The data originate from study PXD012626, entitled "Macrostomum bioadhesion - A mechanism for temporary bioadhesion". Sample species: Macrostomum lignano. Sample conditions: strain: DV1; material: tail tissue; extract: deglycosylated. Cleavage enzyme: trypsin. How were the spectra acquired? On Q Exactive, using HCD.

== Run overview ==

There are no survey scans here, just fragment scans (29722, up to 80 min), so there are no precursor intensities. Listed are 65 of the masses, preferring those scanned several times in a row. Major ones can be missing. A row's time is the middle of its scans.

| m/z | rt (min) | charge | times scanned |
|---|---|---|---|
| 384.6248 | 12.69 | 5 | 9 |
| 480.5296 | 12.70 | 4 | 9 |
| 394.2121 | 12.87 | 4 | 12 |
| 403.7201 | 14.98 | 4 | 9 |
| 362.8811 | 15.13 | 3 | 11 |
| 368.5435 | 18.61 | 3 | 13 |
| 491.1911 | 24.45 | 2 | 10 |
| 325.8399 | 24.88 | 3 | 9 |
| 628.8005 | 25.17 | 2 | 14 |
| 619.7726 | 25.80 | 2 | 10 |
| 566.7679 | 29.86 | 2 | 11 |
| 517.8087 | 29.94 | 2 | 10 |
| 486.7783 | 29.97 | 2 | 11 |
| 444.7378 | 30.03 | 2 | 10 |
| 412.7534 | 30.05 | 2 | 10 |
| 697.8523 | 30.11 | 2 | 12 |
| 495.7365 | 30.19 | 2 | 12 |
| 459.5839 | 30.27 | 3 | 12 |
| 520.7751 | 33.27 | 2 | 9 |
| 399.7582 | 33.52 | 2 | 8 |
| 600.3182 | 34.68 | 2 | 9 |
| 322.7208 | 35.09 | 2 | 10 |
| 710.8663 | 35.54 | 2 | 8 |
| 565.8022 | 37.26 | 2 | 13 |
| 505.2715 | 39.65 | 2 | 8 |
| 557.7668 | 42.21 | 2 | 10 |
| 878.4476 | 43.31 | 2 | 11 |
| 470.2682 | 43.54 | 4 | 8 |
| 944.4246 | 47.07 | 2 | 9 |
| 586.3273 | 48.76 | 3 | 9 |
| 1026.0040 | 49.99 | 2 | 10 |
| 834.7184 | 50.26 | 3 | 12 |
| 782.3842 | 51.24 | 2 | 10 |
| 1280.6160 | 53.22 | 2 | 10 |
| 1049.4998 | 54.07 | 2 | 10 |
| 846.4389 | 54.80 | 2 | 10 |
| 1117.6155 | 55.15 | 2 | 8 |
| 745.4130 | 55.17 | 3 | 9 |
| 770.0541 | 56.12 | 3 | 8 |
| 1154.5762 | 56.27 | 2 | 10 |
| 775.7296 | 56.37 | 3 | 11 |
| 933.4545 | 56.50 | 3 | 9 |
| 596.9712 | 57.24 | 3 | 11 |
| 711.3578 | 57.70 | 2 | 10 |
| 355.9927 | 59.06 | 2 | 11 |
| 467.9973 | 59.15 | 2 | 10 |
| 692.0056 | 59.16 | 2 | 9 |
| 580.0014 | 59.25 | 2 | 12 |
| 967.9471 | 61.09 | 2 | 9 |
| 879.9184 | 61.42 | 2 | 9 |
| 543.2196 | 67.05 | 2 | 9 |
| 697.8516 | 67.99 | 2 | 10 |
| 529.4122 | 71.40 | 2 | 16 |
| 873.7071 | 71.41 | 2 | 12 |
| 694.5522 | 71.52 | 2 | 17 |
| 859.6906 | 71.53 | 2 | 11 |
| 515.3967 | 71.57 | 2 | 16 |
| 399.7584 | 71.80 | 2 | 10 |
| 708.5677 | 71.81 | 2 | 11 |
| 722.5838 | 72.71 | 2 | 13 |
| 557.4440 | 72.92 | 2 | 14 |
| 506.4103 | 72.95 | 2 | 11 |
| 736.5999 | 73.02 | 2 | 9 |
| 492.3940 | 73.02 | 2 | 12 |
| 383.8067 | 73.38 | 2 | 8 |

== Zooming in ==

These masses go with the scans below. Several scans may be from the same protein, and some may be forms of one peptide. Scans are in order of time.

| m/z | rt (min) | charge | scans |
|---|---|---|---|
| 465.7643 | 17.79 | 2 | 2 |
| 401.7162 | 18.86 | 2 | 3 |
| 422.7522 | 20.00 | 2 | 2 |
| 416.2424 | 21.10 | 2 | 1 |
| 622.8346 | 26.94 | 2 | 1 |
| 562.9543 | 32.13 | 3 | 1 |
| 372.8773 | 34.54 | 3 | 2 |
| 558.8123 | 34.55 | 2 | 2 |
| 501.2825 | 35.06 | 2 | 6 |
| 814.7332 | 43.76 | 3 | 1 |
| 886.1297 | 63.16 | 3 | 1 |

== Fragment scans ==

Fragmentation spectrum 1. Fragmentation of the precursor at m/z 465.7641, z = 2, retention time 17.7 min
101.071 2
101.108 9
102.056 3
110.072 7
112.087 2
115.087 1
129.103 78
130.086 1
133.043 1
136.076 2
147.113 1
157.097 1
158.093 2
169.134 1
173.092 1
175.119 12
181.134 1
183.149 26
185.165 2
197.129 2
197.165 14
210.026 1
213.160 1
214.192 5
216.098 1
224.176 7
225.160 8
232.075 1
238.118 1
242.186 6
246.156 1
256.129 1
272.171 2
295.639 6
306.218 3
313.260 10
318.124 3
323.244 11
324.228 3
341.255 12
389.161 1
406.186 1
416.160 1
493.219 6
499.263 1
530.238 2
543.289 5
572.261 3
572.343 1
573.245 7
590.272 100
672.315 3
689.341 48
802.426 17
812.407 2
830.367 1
Putative peptide: KIVPSAC[+57.0215]R, secure
From: Large ribosomal subunit protein uL2 (A0A1I8GTW6)
Assignments: [(175.119, "y1"), (406.186, "y3"), (493.219, "y4"), (590.272, "y5"), (295.639, "y5++"), (689.341, "y6"), (802.426, "y7"), (242.186, "b2"), (341.255, "b3"), (158.093, "y1-NH3"), (318.124, "y2-NH3"), (389.161, "y3-NH3"), (572.261, "y5-H2O"), (573.245, "y5-NH3"), (672.315, "y6-NH3"), (224.176, "b2-H2O"), (225.160, "b2-NH3"), (323.244, "b3-H2O"), (324.228, "b3-NH3"), (101.108, "a1"), (214.192, "a2"), (313.260, "a3"), (169.134, "internal VP-CO"), (185.165, "internal IV-CO"), (197.129, "internal VP"), (213.160, "internal IV"), (232.075, "internal AC[+57.0215]"), (238.118, "internal PSA-H2O"), (256.129, "internal PSA"), (416.160, "internal PSAC[+57.0215]"), (112.087, "imm R-NH3"), (133.043, "imm C(cam)")]

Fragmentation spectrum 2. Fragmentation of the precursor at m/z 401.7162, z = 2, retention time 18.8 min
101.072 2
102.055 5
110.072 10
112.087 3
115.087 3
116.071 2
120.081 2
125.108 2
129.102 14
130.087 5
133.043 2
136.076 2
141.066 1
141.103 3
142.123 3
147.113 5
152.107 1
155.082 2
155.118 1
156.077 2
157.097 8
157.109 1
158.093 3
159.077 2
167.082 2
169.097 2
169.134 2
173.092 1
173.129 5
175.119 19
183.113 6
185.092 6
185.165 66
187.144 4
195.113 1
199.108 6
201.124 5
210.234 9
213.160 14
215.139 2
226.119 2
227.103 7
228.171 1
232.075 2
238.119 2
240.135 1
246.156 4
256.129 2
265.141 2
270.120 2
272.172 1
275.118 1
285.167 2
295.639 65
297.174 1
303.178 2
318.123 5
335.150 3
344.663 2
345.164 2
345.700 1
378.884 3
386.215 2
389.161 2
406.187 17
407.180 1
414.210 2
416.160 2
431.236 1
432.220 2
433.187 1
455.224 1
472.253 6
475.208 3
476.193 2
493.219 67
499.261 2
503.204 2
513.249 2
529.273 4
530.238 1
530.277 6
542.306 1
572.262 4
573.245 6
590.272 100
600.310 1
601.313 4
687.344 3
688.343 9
Relative to scan 1, this peptide measures about 128.10 Da lighter. The peaks in common include that scan's y1, y3, y4, y5 and y5++. Shifted by that mass: that scan's b3 to 213.160 (b2 here).
Putative peptide: IVPSAC[+57.0215]R, secure
From: Large ribosomal subunit protein uL2 (A0A1I8GTW6)
Assignments: [(175.119, "y1"), (335.150, "y2"), (406.187, "y3"), (493.219, "y4"), (590.272, "y5"), (295.639, "y5++"), (213.160, "b2"), (157.109, "y1-H2O"), (158.093, "y1-NH3"), (318.123, "y2-NH3"), (389.161, "y3-NH3"), (475.208, "y4-H2O"), (476.193, "y4-NH3"), (572.262, "y5-H2O"), (573.245, "y5-NH3"), (185.165, "a2"), (141.066, "internal SA-H2O"), (157.097, "internal PS-CO"), (159.077, "internal SA"), (167.082, "internal PS-H2O"), (185.092, "internal PS"), (232.075, "internal AC[+57.0215]"), (238.119, "internal PSA-H2O"), (256.129, "internal PSA"), (416.160, "internal PSAC[+57.0215]"), (112.087, "imm R-NH3"), (133.043, "imm C(cam)")]

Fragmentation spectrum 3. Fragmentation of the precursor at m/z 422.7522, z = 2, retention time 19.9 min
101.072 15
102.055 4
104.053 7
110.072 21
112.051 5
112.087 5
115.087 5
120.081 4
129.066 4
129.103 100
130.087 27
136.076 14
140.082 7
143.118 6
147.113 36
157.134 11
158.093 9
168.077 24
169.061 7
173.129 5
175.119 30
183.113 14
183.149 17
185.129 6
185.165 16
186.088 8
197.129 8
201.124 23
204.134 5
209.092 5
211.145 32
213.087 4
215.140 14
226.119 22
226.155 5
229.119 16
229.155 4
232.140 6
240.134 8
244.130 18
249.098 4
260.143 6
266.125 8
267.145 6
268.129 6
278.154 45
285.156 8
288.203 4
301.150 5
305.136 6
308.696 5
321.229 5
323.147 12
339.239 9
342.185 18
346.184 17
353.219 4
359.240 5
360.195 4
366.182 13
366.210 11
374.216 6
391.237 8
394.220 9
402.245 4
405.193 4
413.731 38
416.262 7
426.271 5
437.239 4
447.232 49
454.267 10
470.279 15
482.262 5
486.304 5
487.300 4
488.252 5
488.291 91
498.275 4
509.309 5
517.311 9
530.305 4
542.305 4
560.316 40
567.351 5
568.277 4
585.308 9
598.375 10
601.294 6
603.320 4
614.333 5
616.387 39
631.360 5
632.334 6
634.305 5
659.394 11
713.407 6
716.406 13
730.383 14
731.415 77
Putative peptide: IDKPIMK, secure
From: Large ribosomal subunit protein uL2 (A0A1I8GTW6)
Assignments: [(147.113, "y1"), (278.154, "y2"), (391.237, "y3"), (488.291, "y4"), (616.387, "y5"), (308.696, "y5++"), (731.415, "y6"), (366.210, "y6++"), (229.119, "b2"), (454.267, "b4"), (567.351, "b5"), (129.103, "y1-H2O"), (130.087, "y1-NH3"), (260.143, "y2-H2O"), (470.279, "y4-H2O"), (713.407, "y6-H2O"), (437.239, "b4-NH3"), (201.124, "a2"), (426.271, "a4"), (339.239, "internal KPI"), (342.185, "internal PIM"), (104.053, "imm M")]

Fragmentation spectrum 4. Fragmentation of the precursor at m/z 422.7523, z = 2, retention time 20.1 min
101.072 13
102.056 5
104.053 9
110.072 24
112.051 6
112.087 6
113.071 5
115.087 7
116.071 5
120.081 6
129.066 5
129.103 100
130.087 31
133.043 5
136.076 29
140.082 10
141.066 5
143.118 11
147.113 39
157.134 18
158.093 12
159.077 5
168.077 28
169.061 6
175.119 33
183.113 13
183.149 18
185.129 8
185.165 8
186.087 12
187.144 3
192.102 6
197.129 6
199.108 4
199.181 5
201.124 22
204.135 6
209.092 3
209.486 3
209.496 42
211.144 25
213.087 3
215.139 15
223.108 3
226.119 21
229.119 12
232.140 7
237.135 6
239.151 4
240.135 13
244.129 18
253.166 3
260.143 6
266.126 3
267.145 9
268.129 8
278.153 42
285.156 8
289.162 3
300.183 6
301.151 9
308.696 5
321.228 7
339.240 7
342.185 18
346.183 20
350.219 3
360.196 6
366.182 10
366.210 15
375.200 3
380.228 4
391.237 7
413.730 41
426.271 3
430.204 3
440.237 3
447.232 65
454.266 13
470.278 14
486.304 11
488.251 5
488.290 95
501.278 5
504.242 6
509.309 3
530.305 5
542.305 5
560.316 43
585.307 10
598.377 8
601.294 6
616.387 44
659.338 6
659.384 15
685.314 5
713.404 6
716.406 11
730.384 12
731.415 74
Same precursor as scan 3 and at about the same time. Recurring here: that scan's y1, y2, y3, y4, y5, y5++, y6 and y6++.
Putative peptide: IDKPIMK, secure
From: Large ribosomal subunit protein uL2 (A0A1I8GTW6)
Assignments: [(147.113, "y1"), (278.153, "y2"), (391.237, "y3"), (488.290, "y4"), (616.387, "y5"), (308.696, "y5++"), (731.415, "y6"), (366.210, "y6++"), (229.119, "b2"), (454.266, "b4"), (129.103, "y1-H2O"), (130.087, "y1-NH3"), (260.143, "y2-H2O"), (470.278, "y4-H2O"), (300.183, "y5-NH3++"), (713.404, "y6-H2O"), (201.124, "a2"), (426.271, "a4"), (339.240, "internal KPI"), (342.185, "internal PIM"), (104.053, "imm M")]

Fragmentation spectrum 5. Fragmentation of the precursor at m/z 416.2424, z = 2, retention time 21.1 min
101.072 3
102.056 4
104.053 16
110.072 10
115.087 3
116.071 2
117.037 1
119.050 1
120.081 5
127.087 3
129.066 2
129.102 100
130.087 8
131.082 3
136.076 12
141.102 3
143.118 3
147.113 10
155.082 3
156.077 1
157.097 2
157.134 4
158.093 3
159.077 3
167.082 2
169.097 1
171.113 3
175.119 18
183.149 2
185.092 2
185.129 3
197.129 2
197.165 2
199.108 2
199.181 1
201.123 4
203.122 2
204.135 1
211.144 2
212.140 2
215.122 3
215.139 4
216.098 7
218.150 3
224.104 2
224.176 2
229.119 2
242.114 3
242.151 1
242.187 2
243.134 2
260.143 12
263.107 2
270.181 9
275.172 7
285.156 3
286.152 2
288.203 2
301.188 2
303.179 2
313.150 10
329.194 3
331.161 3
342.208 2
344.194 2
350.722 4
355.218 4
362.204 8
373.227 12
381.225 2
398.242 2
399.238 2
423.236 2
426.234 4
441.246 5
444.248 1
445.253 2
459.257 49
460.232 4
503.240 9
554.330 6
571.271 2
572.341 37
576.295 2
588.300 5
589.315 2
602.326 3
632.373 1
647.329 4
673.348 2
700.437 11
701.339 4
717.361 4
Putative peptide: MKLPSGAK, secure
From: Large ribosomal subunit protein uL2 (A0A1I8GTW6)
Assignments: [(147.113, "y1"), (218.150, "y2"), (275.172, "y3"), (362.204, "y4"), (459.257, "y5"), (572.341, "y6"), (700.437, "y7"), (350.722, "y7++"), (260.143, "b2"), (373.227, "b3"), (129.102, "y1-H2O"), (130.087, "y1-NH3"), (201.123, "y2-NH3"), (344.194, "y4-H2O"), (441.246, "y5-H2O"), (554.330, "y6-H2O"), (342.208, "y7-NH3++"), (355.218, "b3-H2O"), (216.098, "internal SGA"), (224.104, "internal PSG-H2O"), (242.114, "internal PSG"), (313.150, "internal PSGA"), (104.053, "imm M")]

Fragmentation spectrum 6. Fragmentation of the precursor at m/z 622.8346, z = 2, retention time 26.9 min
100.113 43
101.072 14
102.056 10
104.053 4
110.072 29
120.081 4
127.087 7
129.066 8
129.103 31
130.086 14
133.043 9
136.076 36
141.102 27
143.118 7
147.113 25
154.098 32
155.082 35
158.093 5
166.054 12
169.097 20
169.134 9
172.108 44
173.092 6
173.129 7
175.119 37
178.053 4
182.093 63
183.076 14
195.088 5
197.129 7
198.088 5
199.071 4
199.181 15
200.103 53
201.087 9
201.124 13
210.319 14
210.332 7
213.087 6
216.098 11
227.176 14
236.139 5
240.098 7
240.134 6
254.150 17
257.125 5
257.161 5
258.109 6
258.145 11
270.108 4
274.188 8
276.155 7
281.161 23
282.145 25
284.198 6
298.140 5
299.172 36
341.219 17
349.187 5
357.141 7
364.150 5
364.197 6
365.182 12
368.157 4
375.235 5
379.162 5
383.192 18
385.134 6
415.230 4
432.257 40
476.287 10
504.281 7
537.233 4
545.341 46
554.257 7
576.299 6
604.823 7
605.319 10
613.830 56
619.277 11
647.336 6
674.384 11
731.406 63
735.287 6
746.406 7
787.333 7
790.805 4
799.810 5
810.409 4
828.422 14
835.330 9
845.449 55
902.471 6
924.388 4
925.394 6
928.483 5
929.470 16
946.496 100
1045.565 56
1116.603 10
Putative peptide: QAVTNGELGTVR, secure
From: Trans-1,2-dihydrobenzene-1,2-diol dehydrogenase (A0A1I8G589)
Assignments: [(175.119, "y1"), (274.188, "y2"), (375.235, "y3"), (432.257, "y4"), (545.341, "y5"), (674.384, "y6"), (731.406, "y7"), (845.449, "y8"), (946.496, "y9"), (1045.565, "y10"), (1116.603, "y11"), (200.103, "b2"), (299.172, "b3"), (158.093, "y1-NH3"), (257.161, "y2-NH3"), (415.230, "y4-NH3"), (828.422, "y8-NH3"), (928.483, "y9-H2O"), (929.470, "y9-NH3"), (182.093, "b2-H2O"), (183.076, "b2-NH3"), (281.161, "b3-H2O"), (282.145, "b3-NH3"), (383.192, "b4-NH3"), (554.257, "b6-NH3"), (101.072, "a1"), (172.108, "a2"), (613.830, "precursor-H2O++"), (173.129, "internal VT-CO"), (198.088, "internal TN-H2O"), (201.124, "internal VT"), (216.098, "internal TN"), (240.134, "internal GTV-H2O"), (258.145, "internal GTV"), (102.056, "imm E")]

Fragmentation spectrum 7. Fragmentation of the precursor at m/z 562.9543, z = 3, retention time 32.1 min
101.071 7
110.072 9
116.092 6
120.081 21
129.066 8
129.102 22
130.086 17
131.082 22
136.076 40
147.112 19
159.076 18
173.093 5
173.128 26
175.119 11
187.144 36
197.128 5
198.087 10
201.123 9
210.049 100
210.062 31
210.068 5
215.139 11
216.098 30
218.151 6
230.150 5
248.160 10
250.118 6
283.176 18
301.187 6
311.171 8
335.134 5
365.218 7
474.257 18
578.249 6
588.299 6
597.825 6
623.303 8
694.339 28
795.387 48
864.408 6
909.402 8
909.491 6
Putative peptide: ASGNYATLIAHNPETK, secure
From: Large ribosomal subunit protein uL2 (A0A1I8GTW6)
Assignments: [(147.112, "y1"), (248.160, "y2"), (474.257, "y4"), (588.299, "y5"), (597.825, "y11++"), (159.076, "b2"), (216.098, "b3"), (129.102, "y1-H2O"), (130.086, "y1-NH3"), (230.150, "y2-H2O"), (198.087, "b3-H2O"), (131.082, "a2"), (335.134, "internal GNY"), (110.072, "imm H"), (136.076, "imm Y")]

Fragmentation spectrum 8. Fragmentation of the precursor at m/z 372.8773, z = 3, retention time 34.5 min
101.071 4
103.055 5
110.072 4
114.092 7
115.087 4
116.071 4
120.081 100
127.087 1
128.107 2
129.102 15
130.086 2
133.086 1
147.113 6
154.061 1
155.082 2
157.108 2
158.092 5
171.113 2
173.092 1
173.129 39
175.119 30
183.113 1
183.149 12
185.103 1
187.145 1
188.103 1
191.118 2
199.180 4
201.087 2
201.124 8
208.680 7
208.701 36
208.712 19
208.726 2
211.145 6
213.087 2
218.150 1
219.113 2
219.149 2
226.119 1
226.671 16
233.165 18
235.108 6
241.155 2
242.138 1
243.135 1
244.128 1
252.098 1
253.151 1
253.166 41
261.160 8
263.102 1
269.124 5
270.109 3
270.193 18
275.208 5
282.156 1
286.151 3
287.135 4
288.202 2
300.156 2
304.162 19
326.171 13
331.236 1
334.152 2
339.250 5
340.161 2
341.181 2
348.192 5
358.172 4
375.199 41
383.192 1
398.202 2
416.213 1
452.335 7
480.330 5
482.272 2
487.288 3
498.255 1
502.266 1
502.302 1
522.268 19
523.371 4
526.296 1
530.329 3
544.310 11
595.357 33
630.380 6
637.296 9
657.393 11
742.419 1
Putative peptide: LRPIDFAER, secure
From: Large ribosomal subunit protein uL2 (A0A1I8GTW6)
Assignments: [(175.119, "y1"), (304.162, "y2"), (375.199, "y3"), (188.103, "y3++"), (522.268, "y4"), (637.296, "y5"), (502.266, "y8++"), (270.193, "b2"), (480.330, "b4"), (595.357, "b5"), (742.419, "b6"), (157.108, "y1-H2O"), (158.092, "y1-NH3"), (286.151, "y2-H2O"), (287.135, "y2-NH3"), (358.172, "y3-NH3"), (253.166, "b2-NH3"), (127.087, "b2-NH3++"), (339.250, "a3"), (452.335, "a4"), (173.092, "internal AE-CO"), (183.149, "internal PI-CO"), (191.118, "internal FA-CO"), (201.087, "internal AE"), (211.145, "internal PI"), (219.113, "internal FA"), (235.108, "internal DF-CO"), (263.102, "internal DF"), (326.171, "internal PID"), (482.272, "internal RPID"), (120.081, "imm F")]
Likely co-fragmented peptide: TVFLIGPDKK (3+, m/z 373.23): y1 147.113, b2 201.124, y2 275.208, b3 348.192, y4 487.288, y5 544.310, y6 657.393

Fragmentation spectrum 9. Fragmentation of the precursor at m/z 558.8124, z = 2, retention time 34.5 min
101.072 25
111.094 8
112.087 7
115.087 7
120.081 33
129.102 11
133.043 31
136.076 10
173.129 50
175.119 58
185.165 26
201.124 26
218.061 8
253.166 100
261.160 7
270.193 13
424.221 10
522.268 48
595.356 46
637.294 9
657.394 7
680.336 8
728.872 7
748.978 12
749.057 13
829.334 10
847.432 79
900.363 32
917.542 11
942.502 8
Same neutral mass as scan 8, at another charge and at about the same time. The peaks in common include scan 8's b2, b5, y1, y4 and y5.
Putative peptide: LRPIDFAER, secure
From: Large ribosomal subunit protein uL2 (A0A1I8GTW6)
Assignments: [(175.119, "y1"), (522.268, "y4"), (637.294, "y5"), (847.432, "y7"), (424.221, "y7++"), (270.193, "b2"), (595.356, "b5"), (942.502, "b8"), (253.166, "b2-NH3"), (112.087, "imm R-NH3"), (120.081, "imm F")]

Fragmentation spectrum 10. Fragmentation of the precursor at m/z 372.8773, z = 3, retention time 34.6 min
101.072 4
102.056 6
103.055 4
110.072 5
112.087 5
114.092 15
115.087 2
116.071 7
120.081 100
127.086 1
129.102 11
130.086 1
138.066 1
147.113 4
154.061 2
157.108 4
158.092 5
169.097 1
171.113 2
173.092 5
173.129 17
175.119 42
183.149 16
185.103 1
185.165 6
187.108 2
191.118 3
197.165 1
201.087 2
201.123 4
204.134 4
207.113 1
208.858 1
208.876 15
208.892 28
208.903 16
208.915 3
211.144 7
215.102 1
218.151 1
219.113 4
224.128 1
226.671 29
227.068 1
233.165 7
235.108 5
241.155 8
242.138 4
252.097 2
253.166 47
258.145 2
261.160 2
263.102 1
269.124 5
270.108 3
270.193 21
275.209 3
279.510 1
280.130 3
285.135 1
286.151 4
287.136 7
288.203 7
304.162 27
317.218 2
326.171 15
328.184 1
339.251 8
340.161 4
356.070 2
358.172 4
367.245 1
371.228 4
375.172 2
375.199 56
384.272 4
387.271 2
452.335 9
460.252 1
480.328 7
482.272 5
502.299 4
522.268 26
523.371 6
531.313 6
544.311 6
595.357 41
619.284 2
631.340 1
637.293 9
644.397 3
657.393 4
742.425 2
The same precursor as scan 8 and at about the same time. Shared peaks include that scan's b4, b5, b6, y1, y2, y3, y4 and y5.
Putative peptide: LRPIDFAER, secure
From: Large ribosomal subunit protein uL2 (A0A1I8GTW6)
Assignments: [(175.119, "y1"), (304.162, "y2"), (375.199, "y3"), (522.268, "y4"), (637.293, "y5"), (270.193, "b2"), (367.245, "b3"), (480.328, "b4"), (595.357, "b5"), (742.425, "b6"), (157.108, "y1-H2O"), (158.092, "y1-NH3"), (286.151, "y2-H2O"), (287.136, "y2-NH3"), (358.172, "y3-NH3"), (619.284, "y5-H2O"), (253.166, "b2-NH3"), (127.086, "b2-NH3++"), (339.251, "a3"), (452.335, "a4"), (173.092, "internal AE-CO"), (183.149, "internal PI-CO"), (191.118, "internal FA-CO"), (201.087, "internal AE"), (211.144, "internal PI"), (219.113, "internal FA"), (235.108, "internal DF-CO"), (263.102, "internal DF"), (326.171, "internal PID"), (482.272, "internal RPID"), (102.056, "imm E"), (112.087, "imm R-NH3"), (120.081, "imm F")]

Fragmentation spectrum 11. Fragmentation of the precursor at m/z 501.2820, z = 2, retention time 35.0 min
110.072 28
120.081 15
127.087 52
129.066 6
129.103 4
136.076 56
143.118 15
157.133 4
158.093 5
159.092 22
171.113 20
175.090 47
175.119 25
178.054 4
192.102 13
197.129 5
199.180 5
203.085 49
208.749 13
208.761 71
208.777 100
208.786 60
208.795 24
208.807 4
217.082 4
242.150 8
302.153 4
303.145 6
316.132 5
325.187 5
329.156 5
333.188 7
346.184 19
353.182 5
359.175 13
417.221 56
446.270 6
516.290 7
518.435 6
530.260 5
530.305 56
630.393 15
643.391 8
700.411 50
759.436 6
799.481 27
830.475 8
Putative peptide: AMVGIIAGGGR, secure
From: a variant or close relative of Large ribosomal subunit protein uL2 (A0A1I8GTW6)
Assignments: [(175.119, "y1"), (346.184, "y4"), (417.221, "y5"), (530.305, "y6"), (643.391, "y7"), (700.411, "y8"), (799.481, "y9"), (203.085, "b2"), (302.153, "b3"), (359.175, "b4"), (158.093, "y1-NH3"), (329.156, "y4-NH3"), (175.090, "a2"), (242.150, "internal IAG")]

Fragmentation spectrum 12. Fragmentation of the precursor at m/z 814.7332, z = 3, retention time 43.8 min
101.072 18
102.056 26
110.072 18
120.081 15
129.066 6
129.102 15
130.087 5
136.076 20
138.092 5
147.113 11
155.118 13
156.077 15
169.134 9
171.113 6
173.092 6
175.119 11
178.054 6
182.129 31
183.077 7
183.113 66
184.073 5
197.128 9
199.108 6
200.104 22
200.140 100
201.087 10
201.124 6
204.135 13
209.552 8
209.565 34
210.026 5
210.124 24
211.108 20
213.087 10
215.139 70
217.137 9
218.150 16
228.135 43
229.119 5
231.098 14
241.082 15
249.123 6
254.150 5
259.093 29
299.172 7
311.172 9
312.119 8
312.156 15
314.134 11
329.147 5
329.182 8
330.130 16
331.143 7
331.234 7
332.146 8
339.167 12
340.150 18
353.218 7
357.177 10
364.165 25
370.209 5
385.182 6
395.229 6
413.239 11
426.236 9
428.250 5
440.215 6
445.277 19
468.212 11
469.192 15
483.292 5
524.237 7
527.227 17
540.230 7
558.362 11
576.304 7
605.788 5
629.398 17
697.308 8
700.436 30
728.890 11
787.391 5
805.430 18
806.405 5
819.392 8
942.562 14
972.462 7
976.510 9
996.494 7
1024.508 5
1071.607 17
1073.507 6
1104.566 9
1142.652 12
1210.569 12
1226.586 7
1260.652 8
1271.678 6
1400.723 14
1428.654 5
Putative peptide: QVTETFVAAEGVHTGQFIYC[+57.0215]GK, secure
From: Large ribosomal subunit protein uL2 (A0A1I8GTW6)
Assignments: [(147.113, "y1"), (204.135, "y2"), (364.165, "y3"), (527.227, "y4"), (972.462, "y8"), (1073.507, "y9"), (1210.569, "y10"), (605.788, "y10++"), (819.392, "y15++"), (228.135, "b2"), (329.182, "b3"), (129.102, "y1-H2O"), (130.087, "y1-NH3"), (210.124, "b2-H2O"), (211.108, "b2-NH3"), (311.172, "b3-H2O"), (312.156, "b3-NH3"), (440.215, "b4-H2O"), (101.072, "a1"), (200.140, "a2"), (314.134, "internal TET-H2O"), (329.147, "internal AAEG"), (332.146, "internal TET"), (357.177, "internal AEGV"), (102.056, "imm E"), (110.072, "imm H"), (120.081, "imm F"), (136.076, "imm Y")]

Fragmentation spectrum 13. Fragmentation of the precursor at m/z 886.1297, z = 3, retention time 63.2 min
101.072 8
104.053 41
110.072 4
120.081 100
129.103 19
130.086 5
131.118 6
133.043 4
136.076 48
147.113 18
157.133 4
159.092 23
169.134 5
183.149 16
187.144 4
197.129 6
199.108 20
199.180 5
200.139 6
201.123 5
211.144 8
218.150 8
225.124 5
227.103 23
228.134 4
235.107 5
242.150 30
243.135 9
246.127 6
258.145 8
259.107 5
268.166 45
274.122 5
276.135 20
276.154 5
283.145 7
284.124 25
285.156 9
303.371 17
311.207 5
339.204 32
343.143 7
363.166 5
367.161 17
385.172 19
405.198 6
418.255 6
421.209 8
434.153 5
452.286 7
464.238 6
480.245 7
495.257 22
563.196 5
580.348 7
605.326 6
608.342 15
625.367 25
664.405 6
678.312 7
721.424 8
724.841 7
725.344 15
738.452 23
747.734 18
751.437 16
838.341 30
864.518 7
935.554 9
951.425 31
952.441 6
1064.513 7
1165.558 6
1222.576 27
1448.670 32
Putative peptide: LQVGNILPLGAMPEGTIIC[+57.0215]C[+57.0215]IEEK picked at isotope +1, secure
From: a variant or close relative of Large ribosomal subunit protein uL2 (A0A1I8GTW6)
Assignments: [(147.113, "y1"), (276.154, "y2"), (405.198, "y3"), (678.312, "y5"), (838.341, "y6"), (951.425, "y7"), (1064.513, "y8"), (1165.558, "y9"), (1222.576, "y10"), (1448.670, "y12"), (724.841, "y12++"), (242.150, "b2"), (625.367, "b6"), (738.452, "b7"), (129.103, "y1-H2O"), (130.086, "y1-NH3"), (258.145, "y2-H2O"), (225.124, "b2-NH3"), (495.257, "b5-NH3"), (608.342, "b6-NH3"), (721.424, "b7-NH3"), (268.166, "internal PLG"), (284.124, "internal PEG"), (285.156, "internal QVG"), (339.204, "internal PLGA"), (385.172, "internal PEGT"), (434.153, "internal IC[+57.0215]C[+57.0215]"), (563.196, "internal C[+57.0215]C[+57.0215]IE"), (101.072, "imm Q"), (104.053, "imm M"), (133.043, "imm C(cam)"), (725.344, "y12++ isotope")]

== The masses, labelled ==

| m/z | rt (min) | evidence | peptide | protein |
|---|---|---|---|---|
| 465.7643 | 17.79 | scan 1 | KIVPSAC[+57.0215]R | Large ribosomal subunit protein uL2 (A0A1I8GTW6) |
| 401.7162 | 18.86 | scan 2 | IVPSAC[+57.0215]R | Large ribosomal subunit protein uL2 (A0A1I8GTW6) |
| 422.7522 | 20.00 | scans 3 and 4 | IDKPIMK | Large ribosomal subunit protein uL2 (A0A1I8GTW6) |
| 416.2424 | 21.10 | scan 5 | MKLPSGAK | Large ribosomal subunit protein uL2 (A0A1I8GTW6) |
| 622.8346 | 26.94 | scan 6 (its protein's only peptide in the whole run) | QAVTNGELGTVR | Trans-1,2-dihydrobenzene-1,2-diol dehydrogenase (A0A1I8G589) (rests on one peptide) |
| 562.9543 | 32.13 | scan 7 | ASGNYATLIAHNPETK | Large ribosomal subunit protein uL2 (A0A1I8GTW6) |
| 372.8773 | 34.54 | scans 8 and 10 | LRPIDFAER | Large ribosomal subunit protein uL2 (A0A1I8GTW6) |
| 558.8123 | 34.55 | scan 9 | LRPIDFAER | Large ribosomal subunit protein uL2 (A0A1I8GTW6) |
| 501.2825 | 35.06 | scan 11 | AMVGIIAGGGR | a variant or close relative of Large ribosomal subunit protein uL2 (A0A1I8GTW6) |
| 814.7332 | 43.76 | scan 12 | QVTETFVAAEGVHTGQFIYC[+57.0215]GK | Large ribosomal subunit protein uL2 (A0A1I8GTW6) |
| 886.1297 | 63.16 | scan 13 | LQVGNILPLGAMPEGTIIC[+57.0215]C[+57.0215]IEEK picked at isotope +1 | a variant or close relative of Large ribosomal subunit protein uL2 (A0A1I8GTW6) |

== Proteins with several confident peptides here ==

- Scans 1, 2, 3, 4, 5, 7, 8, 9, 10, 11, 12 and 13: 9 peptides of Large ribosomal subunit protein uL2 (A0A1I8GTW6) or of its close relatives.